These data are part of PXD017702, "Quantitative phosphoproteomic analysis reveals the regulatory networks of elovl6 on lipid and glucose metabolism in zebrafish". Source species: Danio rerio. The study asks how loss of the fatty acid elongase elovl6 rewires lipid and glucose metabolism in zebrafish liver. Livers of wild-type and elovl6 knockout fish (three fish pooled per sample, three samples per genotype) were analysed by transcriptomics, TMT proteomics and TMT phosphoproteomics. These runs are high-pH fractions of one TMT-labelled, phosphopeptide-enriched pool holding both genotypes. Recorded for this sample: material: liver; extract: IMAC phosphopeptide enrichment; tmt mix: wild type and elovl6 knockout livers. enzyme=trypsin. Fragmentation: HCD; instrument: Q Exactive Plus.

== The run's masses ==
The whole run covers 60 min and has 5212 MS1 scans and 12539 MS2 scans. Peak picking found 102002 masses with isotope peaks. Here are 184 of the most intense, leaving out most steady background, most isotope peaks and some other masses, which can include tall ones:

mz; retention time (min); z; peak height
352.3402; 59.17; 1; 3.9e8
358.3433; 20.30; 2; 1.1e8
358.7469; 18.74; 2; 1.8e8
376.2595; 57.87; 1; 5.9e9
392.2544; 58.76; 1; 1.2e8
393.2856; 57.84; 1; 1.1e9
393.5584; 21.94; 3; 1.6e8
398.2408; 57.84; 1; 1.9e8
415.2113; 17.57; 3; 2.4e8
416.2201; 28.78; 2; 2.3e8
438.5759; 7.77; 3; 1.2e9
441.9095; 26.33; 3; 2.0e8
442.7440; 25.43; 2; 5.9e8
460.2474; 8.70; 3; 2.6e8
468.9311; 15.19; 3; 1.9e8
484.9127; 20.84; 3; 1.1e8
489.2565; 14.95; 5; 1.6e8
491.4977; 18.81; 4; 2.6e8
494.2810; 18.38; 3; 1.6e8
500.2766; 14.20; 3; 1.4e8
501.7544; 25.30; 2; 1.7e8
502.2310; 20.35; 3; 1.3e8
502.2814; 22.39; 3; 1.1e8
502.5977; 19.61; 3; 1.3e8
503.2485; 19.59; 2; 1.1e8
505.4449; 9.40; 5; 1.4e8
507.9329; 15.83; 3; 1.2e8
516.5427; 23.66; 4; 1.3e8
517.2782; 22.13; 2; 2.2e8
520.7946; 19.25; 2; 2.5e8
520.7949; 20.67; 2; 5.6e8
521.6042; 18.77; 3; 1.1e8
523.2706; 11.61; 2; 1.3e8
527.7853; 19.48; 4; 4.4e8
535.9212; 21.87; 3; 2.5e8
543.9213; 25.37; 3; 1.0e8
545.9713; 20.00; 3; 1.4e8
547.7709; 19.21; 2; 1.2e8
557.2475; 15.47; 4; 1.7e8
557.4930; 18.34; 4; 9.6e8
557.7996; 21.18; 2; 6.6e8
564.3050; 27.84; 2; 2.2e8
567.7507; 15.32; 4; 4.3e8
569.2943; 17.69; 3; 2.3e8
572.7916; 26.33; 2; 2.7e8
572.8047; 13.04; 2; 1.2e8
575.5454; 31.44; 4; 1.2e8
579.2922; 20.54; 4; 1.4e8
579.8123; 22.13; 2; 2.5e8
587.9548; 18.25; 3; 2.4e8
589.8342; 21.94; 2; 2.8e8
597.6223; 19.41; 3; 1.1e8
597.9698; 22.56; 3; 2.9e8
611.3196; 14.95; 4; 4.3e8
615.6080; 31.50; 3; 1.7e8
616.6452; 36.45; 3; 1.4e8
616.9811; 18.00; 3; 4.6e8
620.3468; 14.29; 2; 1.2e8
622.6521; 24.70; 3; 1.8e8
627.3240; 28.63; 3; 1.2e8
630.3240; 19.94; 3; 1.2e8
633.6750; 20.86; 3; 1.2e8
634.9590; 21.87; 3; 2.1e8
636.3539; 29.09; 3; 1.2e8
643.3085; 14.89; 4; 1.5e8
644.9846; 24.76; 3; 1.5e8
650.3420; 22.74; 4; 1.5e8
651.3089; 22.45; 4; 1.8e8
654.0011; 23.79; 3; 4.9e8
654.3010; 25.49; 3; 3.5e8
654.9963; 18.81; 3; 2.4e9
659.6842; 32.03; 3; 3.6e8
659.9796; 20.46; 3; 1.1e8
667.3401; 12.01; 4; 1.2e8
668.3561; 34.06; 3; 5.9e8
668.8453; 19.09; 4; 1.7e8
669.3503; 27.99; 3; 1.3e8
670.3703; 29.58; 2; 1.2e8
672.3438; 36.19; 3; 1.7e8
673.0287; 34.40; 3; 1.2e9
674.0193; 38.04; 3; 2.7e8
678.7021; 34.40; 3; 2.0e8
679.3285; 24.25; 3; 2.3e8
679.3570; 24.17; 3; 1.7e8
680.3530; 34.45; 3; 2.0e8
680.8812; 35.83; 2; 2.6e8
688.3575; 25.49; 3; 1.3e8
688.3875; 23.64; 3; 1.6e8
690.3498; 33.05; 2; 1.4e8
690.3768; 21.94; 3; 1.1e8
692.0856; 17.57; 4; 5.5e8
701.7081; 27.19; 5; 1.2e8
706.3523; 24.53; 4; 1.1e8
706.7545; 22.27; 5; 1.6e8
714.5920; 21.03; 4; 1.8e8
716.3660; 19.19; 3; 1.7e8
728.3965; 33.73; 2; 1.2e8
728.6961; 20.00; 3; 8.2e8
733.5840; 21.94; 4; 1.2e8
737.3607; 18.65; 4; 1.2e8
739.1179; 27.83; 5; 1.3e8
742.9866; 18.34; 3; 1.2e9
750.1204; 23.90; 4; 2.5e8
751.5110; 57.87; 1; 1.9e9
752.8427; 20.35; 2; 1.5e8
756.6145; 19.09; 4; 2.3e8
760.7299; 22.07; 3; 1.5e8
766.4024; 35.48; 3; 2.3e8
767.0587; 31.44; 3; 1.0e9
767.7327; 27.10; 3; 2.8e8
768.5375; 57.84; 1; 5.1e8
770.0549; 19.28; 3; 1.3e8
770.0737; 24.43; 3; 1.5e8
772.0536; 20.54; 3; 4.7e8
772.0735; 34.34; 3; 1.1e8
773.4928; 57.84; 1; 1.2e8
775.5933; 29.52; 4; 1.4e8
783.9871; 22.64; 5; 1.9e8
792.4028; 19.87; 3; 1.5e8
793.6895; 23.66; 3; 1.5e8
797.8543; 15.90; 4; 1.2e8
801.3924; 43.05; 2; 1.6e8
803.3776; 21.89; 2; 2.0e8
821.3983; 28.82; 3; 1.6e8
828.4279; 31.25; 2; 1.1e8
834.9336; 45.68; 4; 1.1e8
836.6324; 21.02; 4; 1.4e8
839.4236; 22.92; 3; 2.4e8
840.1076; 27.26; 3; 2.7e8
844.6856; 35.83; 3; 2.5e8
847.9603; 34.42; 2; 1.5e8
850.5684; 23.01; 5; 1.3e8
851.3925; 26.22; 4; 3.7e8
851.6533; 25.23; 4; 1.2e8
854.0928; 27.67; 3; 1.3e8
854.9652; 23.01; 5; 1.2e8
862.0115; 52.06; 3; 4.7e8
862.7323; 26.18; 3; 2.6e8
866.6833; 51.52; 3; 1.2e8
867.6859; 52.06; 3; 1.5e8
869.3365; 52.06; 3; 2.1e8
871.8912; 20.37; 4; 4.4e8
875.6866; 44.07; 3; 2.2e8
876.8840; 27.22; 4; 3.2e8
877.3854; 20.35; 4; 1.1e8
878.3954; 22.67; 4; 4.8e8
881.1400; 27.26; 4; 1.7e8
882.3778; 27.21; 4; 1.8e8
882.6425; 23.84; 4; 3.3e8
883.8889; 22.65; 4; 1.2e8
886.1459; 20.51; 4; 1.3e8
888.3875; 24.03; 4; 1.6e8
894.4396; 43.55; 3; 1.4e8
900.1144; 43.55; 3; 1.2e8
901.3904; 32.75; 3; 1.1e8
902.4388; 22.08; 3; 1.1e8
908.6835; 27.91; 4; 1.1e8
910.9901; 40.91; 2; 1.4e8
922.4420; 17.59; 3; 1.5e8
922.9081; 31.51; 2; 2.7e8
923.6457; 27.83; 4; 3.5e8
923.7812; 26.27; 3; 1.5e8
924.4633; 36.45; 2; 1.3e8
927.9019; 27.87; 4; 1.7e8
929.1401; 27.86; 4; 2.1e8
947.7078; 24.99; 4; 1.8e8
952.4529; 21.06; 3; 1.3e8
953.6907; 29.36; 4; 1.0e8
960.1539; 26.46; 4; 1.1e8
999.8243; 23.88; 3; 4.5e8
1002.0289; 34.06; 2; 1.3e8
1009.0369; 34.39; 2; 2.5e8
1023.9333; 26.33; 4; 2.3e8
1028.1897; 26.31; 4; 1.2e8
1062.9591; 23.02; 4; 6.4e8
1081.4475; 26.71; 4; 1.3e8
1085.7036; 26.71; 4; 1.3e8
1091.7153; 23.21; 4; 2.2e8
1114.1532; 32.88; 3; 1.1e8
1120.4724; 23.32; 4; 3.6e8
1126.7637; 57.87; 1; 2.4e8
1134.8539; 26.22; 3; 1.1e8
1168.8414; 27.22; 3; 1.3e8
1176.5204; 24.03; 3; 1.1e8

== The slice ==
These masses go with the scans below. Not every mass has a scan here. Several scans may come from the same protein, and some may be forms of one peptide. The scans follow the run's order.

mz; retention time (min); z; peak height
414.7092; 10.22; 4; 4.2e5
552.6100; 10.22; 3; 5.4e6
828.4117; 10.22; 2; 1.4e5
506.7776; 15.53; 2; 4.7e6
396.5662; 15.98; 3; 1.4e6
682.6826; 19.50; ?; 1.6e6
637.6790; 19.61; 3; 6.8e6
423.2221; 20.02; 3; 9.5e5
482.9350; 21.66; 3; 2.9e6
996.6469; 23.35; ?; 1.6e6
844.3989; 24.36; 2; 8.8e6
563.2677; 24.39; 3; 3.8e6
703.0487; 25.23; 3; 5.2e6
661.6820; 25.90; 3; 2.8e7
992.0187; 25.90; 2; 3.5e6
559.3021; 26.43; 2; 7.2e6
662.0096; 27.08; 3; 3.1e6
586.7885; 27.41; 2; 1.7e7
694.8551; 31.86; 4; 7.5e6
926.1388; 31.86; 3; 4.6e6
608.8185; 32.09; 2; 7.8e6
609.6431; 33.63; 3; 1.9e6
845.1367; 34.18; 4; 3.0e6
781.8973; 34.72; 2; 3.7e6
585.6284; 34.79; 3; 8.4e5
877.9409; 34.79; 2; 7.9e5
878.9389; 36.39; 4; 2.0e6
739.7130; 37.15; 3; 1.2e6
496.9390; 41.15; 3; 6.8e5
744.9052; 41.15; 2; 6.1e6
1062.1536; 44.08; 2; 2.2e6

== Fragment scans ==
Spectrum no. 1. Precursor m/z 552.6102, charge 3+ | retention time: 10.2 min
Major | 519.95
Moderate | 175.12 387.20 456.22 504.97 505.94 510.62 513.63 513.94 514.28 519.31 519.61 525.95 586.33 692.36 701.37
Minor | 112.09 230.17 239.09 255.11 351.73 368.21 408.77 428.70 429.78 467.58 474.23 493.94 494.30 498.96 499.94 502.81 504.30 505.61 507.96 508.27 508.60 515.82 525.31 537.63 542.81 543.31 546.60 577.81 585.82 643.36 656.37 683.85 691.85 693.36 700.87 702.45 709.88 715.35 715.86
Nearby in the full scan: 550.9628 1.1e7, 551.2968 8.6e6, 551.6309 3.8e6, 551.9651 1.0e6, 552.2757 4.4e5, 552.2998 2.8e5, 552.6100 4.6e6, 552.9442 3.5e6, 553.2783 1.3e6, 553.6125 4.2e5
Peaks accounted for: 175.12 -> y1; 387.20 -> y3; 702.45 -> b2; 351.73 -> b2^2; 429.78 -> b3^2; 494.30 -> b4^2; 456.22 -> y4-H3PO4; 428.70 -> y7-H3PO4^2; 542.81 -> b5-H2O^2; 543.31 -> b5-NH3^2; 586.33 -> b6-H3PO4^2; 692.36 -> b8-H3PO4^2; 519.95 -> prec-H3PO4^3; 546.60 -> prec-H2O^3; 112.09 -> imm. R-NH3; 230.17 -> intact tag
Best hit: (+229.16)-K(+229.16)DREDS(+79.97)PDR, probability 99%
Protein: Clathrin interactor 1a (clint1a, Q6DRL7)

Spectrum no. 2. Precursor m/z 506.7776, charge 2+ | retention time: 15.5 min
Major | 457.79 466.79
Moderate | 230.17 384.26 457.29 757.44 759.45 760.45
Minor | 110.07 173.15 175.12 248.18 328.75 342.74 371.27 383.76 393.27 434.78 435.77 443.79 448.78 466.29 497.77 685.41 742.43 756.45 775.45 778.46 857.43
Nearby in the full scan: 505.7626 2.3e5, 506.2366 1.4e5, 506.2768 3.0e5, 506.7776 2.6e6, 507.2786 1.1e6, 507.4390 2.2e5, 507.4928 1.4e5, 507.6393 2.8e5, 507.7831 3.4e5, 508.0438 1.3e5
Peaks accounted for: -
Best hit: unassigned

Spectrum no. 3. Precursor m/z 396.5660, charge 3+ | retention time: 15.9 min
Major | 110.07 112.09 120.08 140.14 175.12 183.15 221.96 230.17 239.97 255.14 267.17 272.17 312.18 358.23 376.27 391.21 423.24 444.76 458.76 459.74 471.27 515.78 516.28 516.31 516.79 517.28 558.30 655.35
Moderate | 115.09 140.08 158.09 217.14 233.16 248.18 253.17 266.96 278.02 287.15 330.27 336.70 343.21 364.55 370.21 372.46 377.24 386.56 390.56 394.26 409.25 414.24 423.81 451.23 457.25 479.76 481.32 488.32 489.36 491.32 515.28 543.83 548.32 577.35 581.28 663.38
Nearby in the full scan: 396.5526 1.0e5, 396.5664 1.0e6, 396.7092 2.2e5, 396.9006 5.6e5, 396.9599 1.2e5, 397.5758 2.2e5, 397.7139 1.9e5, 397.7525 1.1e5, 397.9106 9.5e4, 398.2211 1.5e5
Peaks accounted for: 175.12 -> y1; 272.17 -> y2; 343.21 -> y3; 414.24 -> y4; 471.27 -> y5; 558.30 -> y6; 655.35 -> y7; 377.24 -> b1; 267.17 -> b2^2; 423.24 -> b6^2; 458.76 -> b7^2; 158.09 -> y1-NH3; 255.14 -> y2-NH3; 516.31 -> b2-NH3; 390.56 -> prec-H2O^3; 112.09 -> imm. R-NH3; 120.08 -> imm. F; 230.17 -> intact tag
Best hit: (+229.16)-FRPSGAAPR, probability 95%; else (+229.16)-FRPTGGAPR, probability 5%
More than one sequence is compatible with the scan.
Protein: 40S ribosomal protein S26 (rps26l, Q6PBZ2)

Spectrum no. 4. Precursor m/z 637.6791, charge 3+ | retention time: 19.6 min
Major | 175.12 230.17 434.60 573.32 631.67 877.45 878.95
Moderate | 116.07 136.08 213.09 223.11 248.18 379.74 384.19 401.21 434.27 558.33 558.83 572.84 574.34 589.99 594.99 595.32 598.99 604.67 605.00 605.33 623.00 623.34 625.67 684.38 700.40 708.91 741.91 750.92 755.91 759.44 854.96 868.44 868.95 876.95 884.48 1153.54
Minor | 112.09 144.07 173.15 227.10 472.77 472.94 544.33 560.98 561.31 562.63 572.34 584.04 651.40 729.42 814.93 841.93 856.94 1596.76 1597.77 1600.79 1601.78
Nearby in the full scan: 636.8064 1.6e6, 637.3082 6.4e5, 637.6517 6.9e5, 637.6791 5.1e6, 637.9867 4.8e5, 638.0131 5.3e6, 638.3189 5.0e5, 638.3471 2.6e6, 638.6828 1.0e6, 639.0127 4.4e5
Peaks accounted for: 175.12 -> y1; 401.21 -> y3; 379.74 -> y4^2; 472.77 -> y6^2; 651.40 -> y7^2; 708.91 -> y8^2; 759.44 -> y9^2; 560.98 -> y10^3; 884.48 -> y11^2; 589.99 -> y11^3; 144.07 -> b1; 1153.54 -> b8; 755.91 -> b9^2; 868.95 -> b11^2; 384.19 -> y3-NH3; 700.40 -> y8-NH3^2; 750.92 -> y9-NH3^2; 213.09 -> b2-H2O; 116.07 -> a1; 631.67 -> prec-H2O^3; 544.33 -> int(K(+229.16)GE); 574.34 -> int(TDK(+229.16)); 112.09 -> imm. R-NH3; 136.08 -> imm. Y; 230.17 -> intact tag; 561.31 -> y10^3 iso1
Best hit: (+42.01)-TSYTDK(+229.16)GEK(+229.16)PER, probability 99%
Protein: 4-hydroxyphenylpyruvate dioxygenase (hpda, F1Q6E1)

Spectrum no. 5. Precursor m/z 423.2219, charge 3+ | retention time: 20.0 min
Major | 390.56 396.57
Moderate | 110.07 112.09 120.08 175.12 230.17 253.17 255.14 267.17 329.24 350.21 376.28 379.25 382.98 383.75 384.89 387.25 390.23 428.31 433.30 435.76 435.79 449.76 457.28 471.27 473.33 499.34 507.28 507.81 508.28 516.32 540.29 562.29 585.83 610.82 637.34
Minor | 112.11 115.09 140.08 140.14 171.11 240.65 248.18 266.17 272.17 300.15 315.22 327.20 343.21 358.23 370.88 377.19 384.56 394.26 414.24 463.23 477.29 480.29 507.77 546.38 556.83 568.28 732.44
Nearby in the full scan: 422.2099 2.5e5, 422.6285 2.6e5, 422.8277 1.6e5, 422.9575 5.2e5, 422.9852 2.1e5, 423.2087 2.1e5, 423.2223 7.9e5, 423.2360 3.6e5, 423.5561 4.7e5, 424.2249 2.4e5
Compared with scan 3, the neutral mass is about 79.97 Da heavier. Shared peaks include scan 3's b2^2, y1, y2, y3, y4 and y5. Shifted by that mass, divided by the ion's charge: scan 3's b6^2 to 463.23.
Peaks accounted for: 175.12 -> y1; 272.17 -> y2; 343.21 -> y3; 414.24 -> y4; 471.27 -> y5; 267.17 -> b2^2; 463.23 -> b6^2; 255.14 -> y2-NH3; 540.29 -> y6-H3PO4; 637.34 -> y7-H3PO4; 516.32 -> b2-NH3; 350.21 -> b4-H3PO4^2; 449.76 -> b7-H3PO4^2; 390.56 -> prec-H3PO4^3; 112.09 -> imm. R-NH3; 120.08 -> imm. F; 230.17 -> intact tag
Best hit: (+229.16)-FRPS(+79.97)GAAPR, probability 99%
Protein: 40S ribosomal protein S26 (rps26l, Q6PBZ2)

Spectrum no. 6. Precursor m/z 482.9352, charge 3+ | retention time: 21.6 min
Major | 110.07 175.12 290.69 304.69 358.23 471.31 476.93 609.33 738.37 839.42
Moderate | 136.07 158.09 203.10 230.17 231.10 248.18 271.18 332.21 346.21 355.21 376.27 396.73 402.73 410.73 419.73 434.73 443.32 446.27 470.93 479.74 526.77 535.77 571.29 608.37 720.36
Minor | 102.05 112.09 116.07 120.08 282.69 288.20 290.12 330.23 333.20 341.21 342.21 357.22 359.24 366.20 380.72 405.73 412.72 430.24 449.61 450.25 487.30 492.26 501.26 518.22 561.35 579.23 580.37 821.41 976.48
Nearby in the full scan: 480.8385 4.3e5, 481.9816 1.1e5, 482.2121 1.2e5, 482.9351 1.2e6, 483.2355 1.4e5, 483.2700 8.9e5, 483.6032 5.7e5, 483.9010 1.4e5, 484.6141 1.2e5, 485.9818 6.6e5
Peaks accounted for: 175.12 -> y1; 288.20 -> y2; 359.24 -> y3; 446.27 -> y4; 609.33 -> y5; 738.37 -> y6; 839.42 -> y7; 976.48 -> y8; 358.23 -> b1; 471.31 -> b2; 608.37 -> b3; 304.69 -> b3^2; 355.21 -> b4^2; 419.73 -> b5^2; 501.26 -> b6^2; 158.09 -> y1-NH3; 271.18 -> y2-NH3; 342.21 -> y3-NH3; 720.36 -> y6-H2O; 821.41 -> y7-H2O; 479.74 -> y8-H2O^2; 346.21 -> b4-H2O^2; 410.73 -> b5-H2O^2; 492.26 -> b6-H2O^2; 535.77 -> b7-H2O^2; 571.29 -> b8-H2O^2; 330.23 -> a1; 443.32 -> a2; 580.37 -> a3; 476.93 -> prec-H2O^3; 203.10 -> int(TE-CO); 231.10 -> int(TE); 102.05 -> imm. E; 110.07 -> imm. H; 112.09 -> imm. R-NH3; 136.07 -> imm. Y; 230.17 -> intact tag
Best hit: (+229.16)-QIHTEYSALR, probability 99%
Protein: 4-hydroxyphenylpyruvate dioxygenase (hpda, F1Q6E1)

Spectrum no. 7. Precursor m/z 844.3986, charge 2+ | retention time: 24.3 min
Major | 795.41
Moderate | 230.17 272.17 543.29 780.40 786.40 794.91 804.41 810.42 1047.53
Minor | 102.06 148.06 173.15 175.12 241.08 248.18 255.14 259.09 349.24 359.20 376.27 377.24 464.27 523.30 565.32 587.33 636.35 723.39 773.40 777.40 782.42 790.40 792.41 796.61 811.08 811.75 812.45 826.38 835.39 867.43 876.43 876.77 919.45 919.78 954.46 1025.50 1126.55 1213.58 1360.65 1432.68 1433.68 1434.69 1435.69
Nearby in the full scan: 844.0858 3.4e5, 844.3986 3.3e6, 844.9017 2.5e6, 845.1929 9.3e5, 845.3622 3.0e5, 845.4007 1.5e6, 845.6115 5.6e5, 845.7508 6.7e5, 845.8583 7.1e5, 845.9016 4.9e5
Peaks accounted for: 175.12 -> y1; 272.17 -> y2; 359.20 -> y3; 543.29 -> y5; 377.24 -> b1; 464.27 -> b2; 565.32 -> b3; 636.35 -> b4; 723.39 -> b5; 810.42 -> b6; 255.14 -> y2-NH3; 780.40 -> y8-H3PO4; 867.43 -> y9-H3PO4; 954.46 -> y10-H3PO4; 1025.50 -> y11-H3PO4; 1126.55 -> y12-H3PO4; 1213.58 -> y13-H3PO4; 792.41 -> b6-H2O; 1047.53 -> b9-H3PO4; 349.24 -> a1; 782.42 -> a6; 795.41 -> prec-H3PO4^2; 835.39 -> prec-H2O^2; 230.17 -> intact tag
Best hit: (+229.16)-FSTASSPAS(+79.97)PSSPR, probability 99%
Protein: Pleckstrin homology-like domain family B member 1 isoform X1 (phldb1b, A0AC58HCC6)

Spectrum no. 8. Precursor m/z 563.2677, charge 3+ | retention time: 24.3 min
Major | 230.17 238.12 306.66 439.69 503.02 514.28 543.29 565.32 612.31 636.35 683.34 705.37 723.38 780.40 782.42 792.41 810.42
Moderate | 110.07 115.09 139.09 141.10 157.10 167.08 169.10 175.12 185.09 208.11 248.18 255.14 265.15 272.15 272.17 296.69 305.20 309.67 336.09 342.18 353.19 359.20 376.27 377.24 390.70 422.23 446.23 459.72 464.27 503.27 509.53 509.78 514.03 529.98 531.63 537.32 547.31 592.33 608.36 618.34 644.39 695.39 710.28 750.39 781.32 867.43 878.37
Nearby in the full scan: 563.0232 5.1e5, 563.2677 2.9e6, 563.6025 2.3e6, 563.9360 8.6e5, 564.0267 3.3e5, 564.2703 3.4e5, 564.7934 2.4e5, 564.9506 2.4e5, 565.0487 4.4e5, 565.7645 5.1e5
The same neutral mass as scan 7, in a different charge state and at about the same time. Shared peaks include that scan's b3, b4, b5, b6, y1, y2, y3 and y5.
Peaks accounted for: 175.12 -> y1; 272.17 -> y2; 359.20 -> y3; 446.23 -> y4; 543.29 -> y5; 272.15 -> y5^2; 710.28 -> y6; 781.32 -> y7; 878.37 -> y8; 439.69 -> y8^2; 377.24 -> b1; 464.27 -> b2; 565.32 -> b3; 636.35 -> b4; 723.38 -> b5; 810.42 -> b6; 255.14 -> y2-NH3; 342.18 -> y3-NH3; 612.31 -> y6-H3PO4; 306.66 -> y6-H3PO4^2; 683.34 -> y7-H3PO4; 780.40 -> y8-H3PO4; 390.70 -> y8-H3PO4^2; 867.43 -> y9-H3PO4; 547.31 -> b3-H2O; 618.34 -> b4-H2O; 705.37 -> b5-H2O; 792.41 -> b6-H2O; 537.32 -> a3; 608.36 -> a4; 695.39 -> a5; 782.42 -> a6; 141.10 -> int(PA-CO); 157.10 -> int(SP-CO); 167.08 -> int(SP-H2O); 169.10 -> int(PA); 185.09 -> int(SP); 336.09 -> int(PAS(+79.97)); 230.17 -> intact tag
Best hit: (+229.16)-FSTASSPAS(+79.97)PSSPR, probability 99%
Protein: Pleckstrin homology-like domain family B member 1 isoform X1 (phldb1b, A0AC58HCC6)

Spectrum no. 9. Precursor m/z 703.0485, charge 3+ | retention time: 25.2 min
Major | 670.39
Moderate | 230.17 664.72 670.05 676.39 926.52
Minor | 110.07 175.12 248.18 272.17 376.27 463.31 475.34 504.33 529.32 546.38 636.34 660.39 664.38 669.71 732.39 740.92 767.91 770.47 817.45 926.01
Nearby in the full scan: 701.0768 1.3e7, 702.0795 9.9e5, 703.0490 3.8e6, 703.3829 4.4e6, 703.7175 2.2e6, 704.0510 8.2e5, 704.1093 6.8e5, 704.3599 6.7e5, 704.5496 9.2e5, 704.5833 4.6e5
Peaks accounted for: 376.27 -> y1; 475.34 -> y2; 546.38 -> y3; 770.47 -> y5; 529.32 -> b3; 740.92 -> y12-H3PO4^2; 732.39 -> b12-H3PO4^2; 767.91 -> b13-H3PO4^2; 817.45 -> b14-H3PO4^2; 670.39 -> prec-H3PO4^3; 110.07 -> imm. H; 230.17 -> intact tag
Best hit: (+229.16)-GLETGS(+79.97)REVVSHAVK(+229.16), probability 55%; else (+229.16)-GLET(+79.97)GSREVVSHAVK(+229.16), probability 35%; else another sequence or form, probability 10%
Too few site-determining ions to place the modification firmly.
Protein: 4-hydroxyphenylpyruvate dioxygenase (hpda, F1Q6E1)

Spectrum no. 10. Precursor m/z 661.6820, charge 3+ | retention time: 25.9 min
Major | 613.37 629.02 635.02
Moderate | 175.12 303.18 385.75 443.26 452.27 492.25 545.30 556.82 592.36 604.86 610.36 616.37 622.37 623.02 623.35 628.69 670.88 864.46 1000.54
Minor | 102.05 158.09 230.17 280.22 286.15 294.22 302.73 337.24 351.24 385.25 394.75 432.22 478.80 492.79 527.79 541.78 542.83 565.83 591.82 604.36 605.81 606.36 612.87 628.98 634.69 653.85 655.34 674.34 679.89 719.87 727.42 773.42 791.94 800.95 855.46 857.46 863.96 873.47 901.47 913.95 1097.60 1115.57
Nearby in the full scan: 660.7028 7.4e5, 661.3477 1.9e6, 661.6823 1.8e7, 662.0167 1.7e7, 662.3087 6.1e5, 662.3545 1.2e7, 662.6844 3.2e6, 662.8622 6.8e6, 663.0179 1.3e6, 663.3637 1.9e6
Peaks accounted for: 175.12 -> y1; 303.18 -> y2; 432.22 -> y3; 545.30 -> y4; 674.34 -> y5; 773.42 -> y6; 901.47 -> y7; 1000.54 -> y8; 1115.57 -> y9; 294.22 -> b1^2; 351.24 -> b2^2; 492.25 -> b4^2; 541.78 -> b5^2; 605.81 -> b6^2; 655.34 -> b7^2; 719.87 -> b8^2; 158.09 -> y1-NH3; 286.15 -> y2-NH3; 385.75 -> b3-H3PO4^2; 443.26 -> b4-H3PO4^2; 492.79 -> b5-H3PO4^2; 556.82 -> b6-H3PO4^2; 606.36 -> b7-H3PO4^2; 670.88 -> b8-H3PO4^2; 727.42 -> b9-H3PO4^2; 791.94 -> b10-H3PO4^2; 629.02 -> prec-H3PO4^3; 102.05 -> imm. E; 230.17 -> intact tag
Best hit: (+229.16)-K(+229.16)NS(+79.97)DVQVEIEQR, probability 99%
Protein: Myosin phosphatase Rho-interacting protein isoform X1 (si:ch73-103b11.2, A0A8M2B9V7)

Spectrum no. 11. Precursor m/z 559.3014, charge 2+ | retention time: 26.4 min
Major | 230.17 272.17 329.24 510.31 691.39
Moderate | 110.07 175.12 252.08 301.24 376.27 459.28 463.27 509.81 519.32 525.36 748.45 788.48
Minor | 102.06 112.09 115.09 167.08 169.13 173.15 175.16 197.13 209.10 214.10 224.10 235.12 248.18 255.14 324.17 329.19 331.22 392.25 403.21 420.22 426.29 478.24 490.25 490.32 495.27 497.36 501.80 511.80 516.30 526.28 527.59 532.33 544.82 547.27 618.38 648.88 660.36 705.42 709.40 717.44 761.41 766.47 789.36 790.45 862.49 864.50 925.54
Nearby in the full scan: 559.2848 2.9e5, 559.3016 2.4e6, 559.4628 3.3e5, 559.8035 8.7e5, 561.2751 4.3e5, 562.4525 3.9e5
Peaks accounted for: 175.12 -> y1; 272.17 -> y2; 789.36 -> y7; 329.24 -> b1; 426.29 -> b2; 525.36 -> b3; 255.14 -> y2-NH3; 495.27 -> y5-H3PO4; 691.39 -> y7-H3PO4; 748.45 -> b6-H3PO4; 301.24 -> a1; 497.36 -> a3; 510.31 -> prec-H3PO4^2; 169.13 -> int(PV-CO); 197.13 -> int(PV); 112.09 -> imm. R-NH3; 230.17 -> intact tag
Best hit: (+229.16)-VPVPGS(+79.97)PR, probability 99%
Protein: Pleckstrin homology-like domain family B member 1 isoform X1 (phldb1b, A0AC58HCC6)

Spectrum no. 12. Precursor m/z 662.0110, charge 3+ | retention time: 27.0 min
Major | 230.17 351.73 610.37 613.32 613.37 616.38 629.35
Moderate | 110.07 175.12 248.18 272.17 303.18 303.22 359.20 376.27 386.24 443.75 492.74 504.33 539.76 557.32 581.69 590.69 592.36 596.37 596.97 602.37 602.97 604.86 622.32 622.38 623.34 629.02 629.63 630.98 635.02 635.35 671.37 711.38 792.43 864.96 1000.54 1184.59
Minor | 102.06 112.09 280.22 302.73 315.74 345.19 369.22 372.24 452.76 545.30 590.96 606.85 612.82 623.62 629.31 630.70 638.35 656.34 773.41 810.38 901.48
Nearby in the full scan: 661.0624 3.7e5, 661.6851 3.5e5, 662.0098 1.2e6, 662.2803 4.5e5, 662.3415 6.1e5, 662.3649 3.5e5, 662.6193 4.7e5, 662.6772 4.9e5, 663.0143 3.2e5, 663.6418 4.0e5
Against scan 10, this peptide measures about 0.99 Da heavier. Recurring here: scan 10's y1, y2, y4, y6, y7 and y8. Moved by the same mass, divided by the ion's charge: that scan's b2^2 to 351.73, b4^2 to 492.74.
Peaks accounted for: 175.12 -> y1; 303.18 -> y2; 545.30 -> y4; 773.41 -> y6; 901.48 -> y7; 1000.54 -> y8; 351.73 -> b2^2; 492.74 -> b4^2; 1184.59 -> y10-H3PO4; 386.24 -> b3-H3PO4^2; 443.75 -> b4-H3PO4^2; 557.32 -> b6-H3PO4^2; 606.85 -> b7-H3PO4^2; 671.37 -> b8-H3PO4^2; 792.43 -> b10-H3PO4^2; 629.35 -> prec-H3PO4^3; 102.06 -> imm. E; 112.09 -> imm. R-NH3; 230.17 -> intact tag
Best hit: (+229.16)-K(+229.16)N(+0.98)S(+79.97)DVQVEIEQR, probability 85%; else another sequence or form, probability 15%
Protein: Myosin phosphatase Rho-interacting protein isoform X1 (si:ch73-103b11.2, A0A8M2B9V7)

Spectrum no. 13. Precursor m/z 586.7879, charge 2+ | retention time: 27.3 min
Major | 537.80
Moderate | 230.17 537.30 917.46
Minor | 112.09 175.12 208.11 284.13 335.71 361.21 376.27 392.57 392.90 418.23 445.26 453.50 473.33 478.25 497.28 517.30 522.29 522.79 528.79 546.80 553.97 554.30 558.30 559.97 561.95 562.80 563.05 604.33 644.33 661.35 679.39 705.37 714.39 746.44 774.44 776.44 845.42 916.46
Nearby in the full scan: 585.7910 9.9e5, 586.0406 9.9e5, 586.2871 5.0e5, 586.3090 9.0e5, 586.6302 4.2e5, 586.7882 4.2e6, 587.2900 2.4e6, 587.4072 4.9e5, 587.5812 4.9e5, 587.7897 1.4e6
Peaks accounted for: 175.12 -> y1; 361.21 -> b1; 418.23 -> b2; 517.30 -> b3; 604.33 -> b4; 661.35 -> b5; 774.44 -> b6; 558.30 -> y6-H3PO4; 714.39 -> y8-H3PO4; 746.44 -> a6; 537.80 -> prec-H3PO4^2; 112.09 -> imm. R-NH3; 230.17 -> intact tag
Best hit: (+229.16)-MGVSGLGS(+79.97)R, probability 99%
Protein: Pleckstrin homology-like domain family B member 1 isoform X1 (phldb1b, A0AC58HCC6)

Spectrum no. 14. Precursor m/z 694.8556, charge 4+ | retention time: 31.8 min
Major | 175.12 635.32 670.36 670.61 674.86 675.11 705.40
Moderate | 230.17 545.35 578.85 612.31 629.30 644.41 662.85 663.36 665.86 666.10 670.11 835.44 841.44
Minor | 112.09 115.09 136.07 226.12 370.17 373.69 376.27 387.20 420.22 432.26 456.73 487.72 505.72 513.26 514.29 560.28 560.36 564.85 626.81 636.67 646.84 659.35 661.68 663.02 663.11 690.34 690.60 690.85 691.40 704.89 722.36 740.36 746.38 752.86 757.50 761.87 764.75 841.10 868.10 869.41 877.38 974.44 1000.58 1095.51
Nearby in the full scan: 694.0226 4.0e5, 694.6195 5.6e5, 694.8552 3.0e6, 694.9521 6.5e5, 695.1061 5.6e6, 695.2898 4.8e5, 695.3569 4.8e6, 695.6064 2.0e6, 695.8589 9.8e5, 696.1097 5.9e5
Peaks accounted for: 175.12 -> y1; 387.20 -> y3; 612.31 -> y5; 740.36 -> y6; 869.41 -> y7; 513.26 -> y8^2; 635.32 -> y10^2; 432.26 -> b2; 545.35 -> b3; 644.41 -> b4; 757.50 -> b5; 1000.58 -> b7; 578.85 -> b8^2; 636.67 -> b14^3; 722.36 -> b16^3; 868.10 -> b20^3; 370.17 -> y3-NH3; 626.81 -> y10-NH3^2; 761.87 -> y13-H3PO4^2; 705.40 -> b11-H3PO4^2; 670.36 -> prec-H3PO4^4; 690.34 -> prec-H2O^4; 690.60 -> prec-NH3^4; 226.12 -> int(QP); 112.09 -> imm. R-NH3; 230.17 -> intact tag; 670.61 -> prec-H3PO4^4 iso1; 690.85 -> prec-NH3^4 iso1
Best hit: (+229.16)-TTIVLQDRPSS(+79.97)PFREQPQPDR, probability 95%
Protein: Pleckstrin homology-like domain family B member 1 isoform X1 (phldb1b, A0AC58HCC6)

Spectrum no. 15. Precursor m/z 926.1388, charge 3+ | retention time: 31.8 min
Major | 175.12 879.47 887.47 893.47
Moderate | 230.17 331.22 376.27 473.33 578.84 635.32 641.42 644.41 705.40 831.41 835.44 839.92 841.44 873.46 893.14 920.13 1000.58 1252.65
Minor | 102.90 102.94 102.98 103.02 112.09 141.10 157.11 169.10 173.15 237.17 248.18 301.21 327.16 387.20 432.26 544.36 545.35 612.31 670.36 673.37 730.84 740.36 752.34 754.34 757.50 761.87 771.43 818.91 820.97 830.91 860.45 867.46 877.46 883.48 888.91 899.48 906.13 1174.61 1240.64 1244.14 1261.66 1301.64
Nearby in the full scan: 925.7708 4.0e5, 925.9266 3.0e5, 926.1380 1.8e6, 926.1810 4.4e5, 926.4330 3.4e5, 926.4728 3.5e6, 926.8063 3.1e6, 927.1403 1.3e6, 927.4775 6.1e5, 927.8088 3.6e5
Same neutral mass as scan 14, in a different charge state and at about the same time. The peaks in common include that scan's b5, b7, b8^2, y1, y3, y5, y6 and y10^2.
Peaks accounted for: 175.12 -> y1; 387.20 -> y3; 612.31 -> y5; 740.36 -> y6; 635.32 -> y10^2; 888.91 -> y14^2; 331.22 -> b1; 432.26 -> b2; 545.35 -> b3; 644.41 -> b4; 757.50 -> b5; 1000.58 -> b7; 578.84 -> b8^2; 1301.64 -> b20^2; 157.11 -> y1-H2O; 761.87 -> y13-H3PO4^2; 839.92 -> y14-H3PO4^2; 1174.61 -> y20-H3PO4^2; 705.40 -> b11-H3PO4^2; 1252.65 -> b20-H3PO4^2; 893.47 -> prec-H3PO4^3; 920.13 -> prec-H2O^3; 112.09 -> imm. R-NH3; 230.17 -> intact tag
Best hit: (+229.16)-TTIVLQDRPSS(+79.97)PFREQPQPDR, probability 90%; else (+229.16)-TTIVLQDRPS(+79.97)SPFREQPQPDR, probability 10%
Too few site-determining ions to place the modification firmly.
Protein: Pleckstrin homology-like domain family B member 1 isoform X1 (phldb1b, A0AC58HCC6)

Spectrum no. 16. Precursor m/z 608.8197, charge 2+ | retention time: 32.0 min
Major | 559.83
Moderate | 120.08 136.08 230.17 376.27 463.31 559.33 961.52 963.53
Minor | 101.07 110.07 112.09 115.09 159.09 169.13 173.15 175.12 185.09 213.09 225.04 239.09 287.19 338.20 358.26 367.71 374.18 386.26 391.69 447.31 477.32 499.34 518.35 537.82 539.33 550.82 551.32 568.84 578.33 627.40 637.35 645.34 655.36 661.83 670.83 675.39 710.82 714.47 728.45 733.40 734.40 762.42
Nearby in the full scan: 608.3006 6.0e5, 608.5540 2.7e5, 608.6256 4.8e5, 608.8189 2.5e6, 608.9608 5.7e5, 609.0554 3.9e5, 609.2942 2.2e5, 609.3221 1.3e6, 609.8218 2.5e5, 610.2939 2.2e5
Peaks accounted for: 175.12 -> y1; 287.19 -> b1; 386.26 -> b2; 499.34 -> b3; 627.40 -> b4; 728.45 -> b5; 733.40 -> y6-H3PO4; 358.26 -> a2; 559.83 -> prec-H3PO4^2; 101.07 -> imm. Q; 112.09 -> imm. R-NH3; 120.08 -> imm. F; 230.17 -> intact tag
Best hit: (+229.16)-GVLQTFS(+79.97)R, probability 95%
Protein: Transient receptor potential cation channel subfamily V member 1 isoform X1 (trpv1, A0AC58JJJ2)

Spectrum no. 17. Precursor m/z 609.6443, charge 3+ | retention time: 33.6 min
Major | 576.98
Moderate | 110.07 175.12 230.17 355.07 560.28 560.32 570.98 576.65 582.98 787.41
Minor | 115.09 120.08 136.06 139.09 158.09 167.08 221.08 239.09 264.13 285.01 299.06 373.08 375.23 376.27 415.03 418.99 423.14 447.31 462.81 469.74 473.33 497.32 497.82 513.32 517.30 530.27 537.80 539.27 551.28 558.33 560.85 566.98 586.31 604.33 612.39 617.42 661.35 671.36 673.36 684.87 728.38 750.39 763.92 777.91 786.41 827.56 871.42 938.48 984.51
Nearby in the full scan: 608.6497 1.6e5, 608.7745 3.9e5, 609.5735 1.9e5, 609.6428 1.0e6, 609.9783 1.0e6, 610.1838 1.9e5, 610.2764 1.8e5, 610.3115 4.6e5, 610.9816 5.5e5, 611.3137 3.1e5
Relative to scan 13, the neutral mass is about 654.35 Da heavier. The peaks in common include scan 13's b3, b4, b5 and y1.
Peaks accounted for: 175.12 -> y1; 558.33 -> y5; 673.36 -> y6; 517.30 -> b3; 604.33 -> b4; 661.35 -> b5; 158.09 -> y1-NH3; 684.87 -> y14-H3PO4^2; 586.31 -> b10-H3PO4^2; 671.36 -> b12-H3PO4^2; 728.38 -> b13-H3PO4^2; 777.91 -> b14-H3PO4^2; 576.98 -> prec-H3PO4^3; 230.17 -> intact tag
Best hit: (+229.16)-MGVSGLGS(+79.97)RDGLNVR, probability 99%
Protein: Pleckstrin homology-like domain family B member 1 isoform X1 (phldb1b, A0AC58HCC6)

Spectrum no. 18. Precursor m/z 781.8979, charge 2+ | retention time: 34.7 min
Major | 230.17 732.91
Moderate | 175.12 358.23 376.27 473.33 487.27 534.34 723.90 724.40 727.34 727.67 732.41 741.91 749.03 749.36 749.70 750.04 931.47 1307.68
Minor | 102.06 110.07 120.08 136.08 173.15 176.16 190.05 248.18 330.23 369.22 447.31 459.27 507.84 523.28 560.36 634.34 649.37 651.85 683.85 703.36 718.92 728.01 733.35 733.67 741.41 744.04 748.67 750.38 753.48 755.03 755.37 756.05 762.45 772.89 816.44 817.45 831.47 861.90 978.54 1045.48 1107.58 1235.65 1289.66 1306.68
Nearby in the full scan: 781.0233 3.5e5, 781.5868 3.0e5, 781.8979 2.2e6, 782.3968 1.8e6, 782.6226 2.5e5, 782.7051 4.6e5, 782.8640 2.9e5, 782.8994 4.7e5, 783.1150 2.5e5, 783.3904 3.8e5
Peaks accounted for: 376.27 -> y1; 447.31 -> y2; 534.34 -> y3; 649.37 -> y4; 762.45 -> y5; 358.23 -> b1; 487.27 -> b2; 634.34 -> b3; 831.47 -> y6-H3PO4; 978.54 -> y7-H3PO4; 1107.58 -> y8-H3PO4; 703.36 -> b4-H3PO4; 816.44 -> b5-H3PO4; 931.47 -> b6-H3PO4; 330.23 -> a1; 459.27 -> a2; 732.91 -> prec-H3PO4^2; 772.89 -> prec-H2O^2; 102.06 -> imm. E; 120.08 -> imm. F; 230.17 -> intact tag
Best hit: (+229.16)-QEFS(+79.97)LDSAK(+229.16), probability 99%
Protein: Myosin phosphatase Rho-interacting protein isoform X1 (si:ch73-103b11.2, A0A8M2B9V7)

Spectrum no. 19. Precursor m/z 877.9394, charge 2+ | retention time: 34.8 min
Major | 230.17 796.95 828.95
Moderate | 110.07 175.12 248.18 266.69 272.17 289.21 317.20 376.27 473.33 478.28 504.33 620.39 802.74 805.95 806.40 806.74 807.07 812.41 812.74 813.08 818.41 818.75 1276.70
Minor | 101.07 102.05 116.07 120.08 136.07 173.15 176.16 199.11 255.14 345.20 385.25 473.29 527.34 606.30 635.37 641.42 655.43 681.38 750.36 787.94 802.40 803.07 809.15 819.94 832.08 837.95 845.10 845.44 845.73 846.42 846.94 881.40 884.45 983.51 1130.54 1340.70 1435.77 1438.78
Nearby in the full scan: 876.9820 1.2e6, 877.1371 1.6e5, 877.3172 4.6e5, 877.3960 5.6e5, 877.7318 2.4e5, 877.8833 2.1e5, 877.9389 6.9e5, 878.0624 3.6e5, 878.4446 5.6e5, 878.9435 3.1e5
Peaks accounted for: 175.12 -> y1; 272.17 -> y2; 385.25 -> y3; 317.20 -> b1; 527.34 -> b3; 255.14 -> y2-NH3; 884.45 -> y9-H3PO4; 983.51 -> y10-H3PO4; 1340.70 -> y13-H3PO4; 289.21 -> a1; 828.95 -> prec-H3PO4^2; 230.17 -> intact tag
Best hit: (+229.16)-SPLM(+15.99)VANS(+79.97)TGSLPR, probability 50%; else (+229.16)-SPLM(+15.99)VANSTGS(+79.97)LPR, probability 30%; else (+229.16)-SPLM(+15.99)VANST(+79.97)GSLPR, probability 15%
Too few site-determining ions to place the modification firmly.
Protein: Pleckstrin homology-like domain family B member 1 isoform X1 (phldb1b, A0AC58HCC6)

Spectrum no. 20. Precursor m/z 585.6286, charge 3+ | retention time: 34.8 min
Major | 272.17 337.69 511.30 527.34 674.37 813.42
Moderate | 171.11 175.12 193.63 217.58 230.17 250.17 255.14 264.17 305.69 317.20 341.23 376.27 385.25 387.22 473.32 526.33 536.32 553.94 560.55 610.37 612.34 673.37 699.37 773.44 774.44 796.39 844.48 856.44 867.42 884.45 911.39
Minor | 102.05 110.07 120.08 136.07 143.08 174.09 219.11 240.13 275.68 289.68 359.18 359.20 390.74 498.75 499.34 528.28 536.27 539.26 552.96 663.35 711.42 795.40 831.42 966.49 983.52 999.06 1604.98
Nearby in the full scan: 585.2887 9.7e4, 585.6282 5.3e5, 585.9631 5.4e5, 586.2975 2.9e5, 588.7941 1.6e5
Peaks accounted for: 175.12 -> y1; 272.17 -> y2; 385.25 -> y3; 911.39 -> y8; 317.20 -> b1; 527.34 -> b3; 674.37 -> b4; 773.44 -> b5; 844.48 -> b6; 255.14 -> y2-NH3; 511.30 -> y5-H3PO4; 612.34 -> y6-H3PO4; 699.37 -> y7-H3PO4; 813.42 -> y8-H3PO4; 884.45 -> y9-H3PO4; 983.52 -> y10-H3PO4; 610.37 -> b4-CH4SO; 499.34 -> a3; 171.11 -> int(VA); 528.28 -> int(PLM(+15.99)VA); 230.17 -> intact tag
Best hit: (+229.16)-SPLM(+15.99)VANSTGS(+79.97)LPR, probability 95%
Protein: Pleckstrin homology-like domain family B member 1 isoform X1 (phldb1b, A0AC58HCC6)

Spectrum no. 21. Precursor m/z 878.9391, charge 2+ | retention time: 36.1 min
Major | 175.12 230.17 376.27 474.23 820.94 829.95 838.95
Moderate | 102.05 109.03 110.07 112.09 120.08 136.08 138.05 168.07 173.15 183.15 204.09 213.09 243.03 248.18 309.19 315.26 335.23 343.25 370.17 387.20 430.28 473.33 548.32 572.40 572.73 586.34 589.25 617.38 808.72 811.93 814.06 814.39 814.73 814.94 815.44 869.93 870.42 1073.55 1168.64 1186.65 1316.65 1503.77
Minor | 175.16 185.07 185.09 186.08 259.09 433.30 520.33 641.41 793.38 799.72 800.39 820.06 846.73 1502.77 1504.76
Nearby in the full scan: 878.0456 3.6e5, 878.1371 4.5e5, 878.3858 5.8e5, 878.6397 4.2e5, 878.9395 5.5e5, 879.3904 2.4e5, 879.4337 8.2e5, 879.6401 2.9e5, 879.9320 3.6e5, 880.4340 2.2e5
Peaks accounted for: 175.12 -> y1; 387.20 -> y3; 474.23 -> y4; 1073.55 -> y10; 343.25 -> b1; 430.28 -> b2; 370.17 -> y3-NH3; 1316.65 -> y13-H3PO4; 586.34 -> b4-H3PO4; 315.26 -> a1; 829.95 -> prec-H3PO4^2; 869.93 -> prec-H2O^2; 870.42 -> prec-NH3^2; 112.09 -> imm. R-NH3; 230.17 -> intact tag
Best hit: (+229.16)-LSSS(+79.97)SATLLNSPDR, probability 55%; else (+229.16)-LSS(+79.97)SSATLLNSPDR, probability 30%; else another sequence or form, probability 15%
Too few site-determining ions to place the modification firmly.
Protein: Ensconsin isoform X1 (map7b, A0AB32TG86)

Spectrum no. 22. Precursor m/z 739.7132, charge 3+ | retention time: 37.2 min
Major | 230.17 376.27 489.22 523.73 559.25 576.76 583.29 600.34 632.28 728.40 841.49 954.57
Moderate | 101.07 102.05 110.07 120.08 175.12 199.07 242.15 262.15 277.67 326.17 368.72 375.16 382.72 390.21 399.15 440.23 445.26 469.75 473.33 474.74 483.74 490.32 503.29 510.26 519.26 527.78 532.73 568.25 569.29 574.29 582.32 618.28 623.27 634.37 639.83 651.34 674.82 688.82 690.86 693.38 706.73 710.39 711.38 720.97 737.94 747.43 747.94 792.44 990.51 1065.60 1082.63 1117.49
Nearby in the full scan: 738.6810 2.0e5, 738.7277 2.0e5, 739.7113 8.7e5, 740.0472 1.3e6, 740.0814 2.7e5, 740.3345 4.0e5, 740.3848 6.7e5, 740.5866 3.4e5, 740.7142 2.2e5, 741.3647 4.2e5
Peaks accounted for: 175.12 -> y1; 262.15 -> y2; 390.21 -> y4; 503.29 -> y5; 600.34 -> y6; 728.40 -> y7; 841.49 -> y8; 954.57 -> y9; 1082.63 -> y10; 445.26 -> b2; 582.32 -> b3; 375.16 -> b4^2; 489.22 -> b6^2; 532.73 -> b7^2; 568.25 -> b8^2; 632.28 -> b9^2; 688.82 -> b10^2; 710.39 -> y7-H2O; 711.38 -> y7-NH3; 1065.60 -> y10-NH3; 651.34 -> b4-H3PO4; 326.17 -> b4-H3PO4^2; 382.72 -> b5-H3PO4^2; 440.23 -> b6-H3PO4^2; 483.74 -> b7-H3PO4^2; 523.73 -> b7-H2O^2; 1117.49 -> b8-H2O; 519.26 -> b8-H3PO4^2; 559.25 -> b8-H2O^2; 583.29 -> b9-H3PO4^2; 623.27 -> b9-H2O^2; 639.83 -> b10-H3PO4^2; 242.15 -> int(QI); 101.07 -> imm. Q; 110.07 -> imm. H; 230.17 -> intact tag
Best hit: (+229.16)-QSHS(+79.97)LDSAQILQPLGASR, probability 98%
Protein: Uveal autoantigen with coiled-coil domains and ankyrin repeats protein isoform X1 (uacab, A0ACD6B7Q9)

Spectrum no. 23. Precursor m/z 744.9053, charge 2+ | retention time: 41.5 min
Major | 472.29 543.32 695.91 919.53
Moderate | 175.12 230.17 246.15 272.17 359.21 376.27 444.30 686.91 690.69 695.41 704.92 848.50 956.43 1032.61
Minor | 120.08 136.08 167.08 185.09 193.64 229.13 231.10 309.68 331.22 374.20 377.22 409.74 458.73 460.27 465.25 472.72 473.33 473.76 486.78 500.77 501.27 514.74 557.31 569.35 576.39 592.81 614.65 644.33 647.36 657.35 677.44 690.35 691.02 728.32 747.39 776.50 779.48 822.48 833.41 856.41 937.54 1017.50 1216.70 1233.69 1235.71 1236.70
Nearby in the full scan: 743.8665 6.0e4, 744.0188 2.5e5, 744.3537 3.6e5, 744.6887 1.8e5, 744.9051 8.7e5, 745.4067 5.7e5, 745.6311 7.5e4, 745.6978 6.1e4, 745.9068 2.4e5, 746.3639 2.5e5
Peaks accounted for: 175.12 -> y1; 246.15 -> y2; 543.32 -> y5; 1017.50 -> y9; 359.21 -> b1; 472.29 -> b2; 569.35 -> b3; 779.48 -> b5; 229.13 -> y2-NH3; 822.48 -> y8-H3PO4; 919.53 -> y9-H3PO4; 460.27 -> y9-H3PO4^2; 848.50 -> b6-H3PO4; 1216.70 -> b10-H3PO4; 331.22 -> a1; 444.30 -> a2; 695.91 -> prec-H3PO4^2; 167.08 -> int(PS-H2O); 185.09 -> int(PS); 230.17 -> intact tag
Best hit: (+229.16)-ELPPLS(+79.97)PSIAR, probability 99%
Protein: Pleckstrin homology-like domain family B member 1 isoform X1 (phldb1b, A0AC58HCC6)

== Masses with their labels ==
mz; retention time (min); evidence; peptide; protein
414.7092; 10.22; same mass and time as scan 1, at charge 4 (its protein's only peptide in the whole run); (+229.16)-K(+229.16)DREDS(+79.97)PDR; clint1a (rests on one peptide)
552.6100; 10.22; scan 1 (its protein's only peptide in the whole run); (+229.16)-K(+229.16)DREDS(+79.97)PDR; clint1a (rests on one peptide)
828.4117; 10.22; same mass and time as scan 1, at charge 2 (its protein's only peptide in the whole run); (+229.16)-K(+229.16)DREDS(+79.97)PDR; clint1a (rests on one peptide)
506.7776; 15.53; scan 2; unknown; -
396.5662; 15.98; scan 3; (+229.16)-FRPSGAAPR; rps26l
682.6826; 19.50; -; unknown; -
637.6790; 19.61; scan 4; (+42.01)-TSYTDK(+229.16)GEK(+229.16)PER; hpda
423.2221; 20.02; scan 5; (+229.16)-FRPS(+79.97)GAAPR; rps26l
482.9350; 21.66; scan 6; (+229.16)-QIHTEYSALR; hpda
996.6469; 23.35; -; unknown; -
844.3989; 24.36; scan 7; (+229.16)-FSTASSPAS(+79.97)PSSPR; phldb1b
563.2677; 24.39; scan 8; (+229.16)-FSTASSPAS(+79.97)PSSPR; phldb1b
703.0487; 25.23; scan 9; (+229.16)-GLETGS(+79.97)REVVSHAVK(+229.16) (site uncertain); hpda
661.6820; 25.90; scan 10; (+229.16)-K(+229.16)NS(+79.97)DVQVEIEQR; si:ch73-103b11.2
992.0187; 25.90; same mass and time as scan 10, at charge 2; (+229.16)-K(+229.16)NS(+79.97)DVQVEIEQR; si:ch73-103b11.2
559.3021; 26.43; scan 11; (+229.16)-VPVPGS(+79.97)PR; phldb1b
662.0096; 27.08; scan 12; (+229.16)-K(+229.16)N(+0.98)S(+79.97)DVQVEIEQR; si:ch73-103b11.2
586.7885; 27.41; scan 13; (+229.16)-MGVSGLGS(+79.97)R; phldb1b
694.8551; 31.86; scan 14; (+229.16)-TTIVLQDRPSS(+79.97)PFREQPQPDR; phldb1b
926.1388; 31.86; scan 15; (+229.16)-TTIVLQDRPSS(+79.97)PFREQPQPDR (site uncertain); phldb1b
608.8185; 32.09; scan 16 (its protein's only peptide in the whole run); (+229.16)-GVLQTFS(+79.97)R; trpv1 (rests on one peptide)
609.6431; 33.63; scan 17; (+229.16)-MGVSGLGS(+79.97)RDGLNVR; phldb1b
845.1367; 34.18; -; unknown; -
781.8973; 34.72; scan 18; (+229.16)-QEFS(+79.97)LDSAK(+229.16); si:ch73-103b11.2
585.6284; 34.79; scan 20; (+229.16)-SPLM(+15.99)VANSTGS(+79.97)LPR; phldb1b
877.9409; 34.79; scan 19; (+229.16)-SPLM(+15.99)VANS(+79.97)TGSLPR (site uncertain); phldb1b
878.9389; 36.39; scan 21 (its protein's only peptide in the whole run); (+229.16)-LSSS(+79.97)SATLLNSPDR (site uncertain); map7b (rests on one peptide)
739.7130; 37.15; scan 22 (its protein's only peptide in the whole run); (+229.16)-QSHS(+79.97)LDSAQILQPLGASR; uacab (rests on one peptide)
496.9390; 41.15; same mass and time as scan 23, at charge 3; (+229.16)-ELPPLS(+79.97)PSIAR; phldb1b
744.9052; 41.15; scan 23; (+229.16)-ELPPLS(+79.97)PSIAR; phldb1b
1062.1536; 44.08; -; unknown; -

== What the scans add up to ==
- Scans 4, 6 and 9: 3 peptides of 4-hydroxyphenylpyruvate dioxygenase (hpda, F1Q6E1). These scans cover residues 2-13, 49-63 and 217-226 of its 397 residues.
- Scans 7, 8, 11, 13, 14, 15, 17, 19, 20 and 23: 7 peptides of Pleckstrin homology-like domain family B member 1 isoform X1 (phldb1b, A0AC58HCC6). These scans cover residues 425-432, 437-450, 453-473, 533-543, 720-734 and 1229-1242 of its 1595 residues.
- Scans 10, 12 and 18: 2 peptides of Myosin phosphatase Rho-interacting protein isoform X1 (si:ch73-103b11.2, A0A8M2B9V7). These scans cover residues 509-517 and 851-862 of its 2480 residues.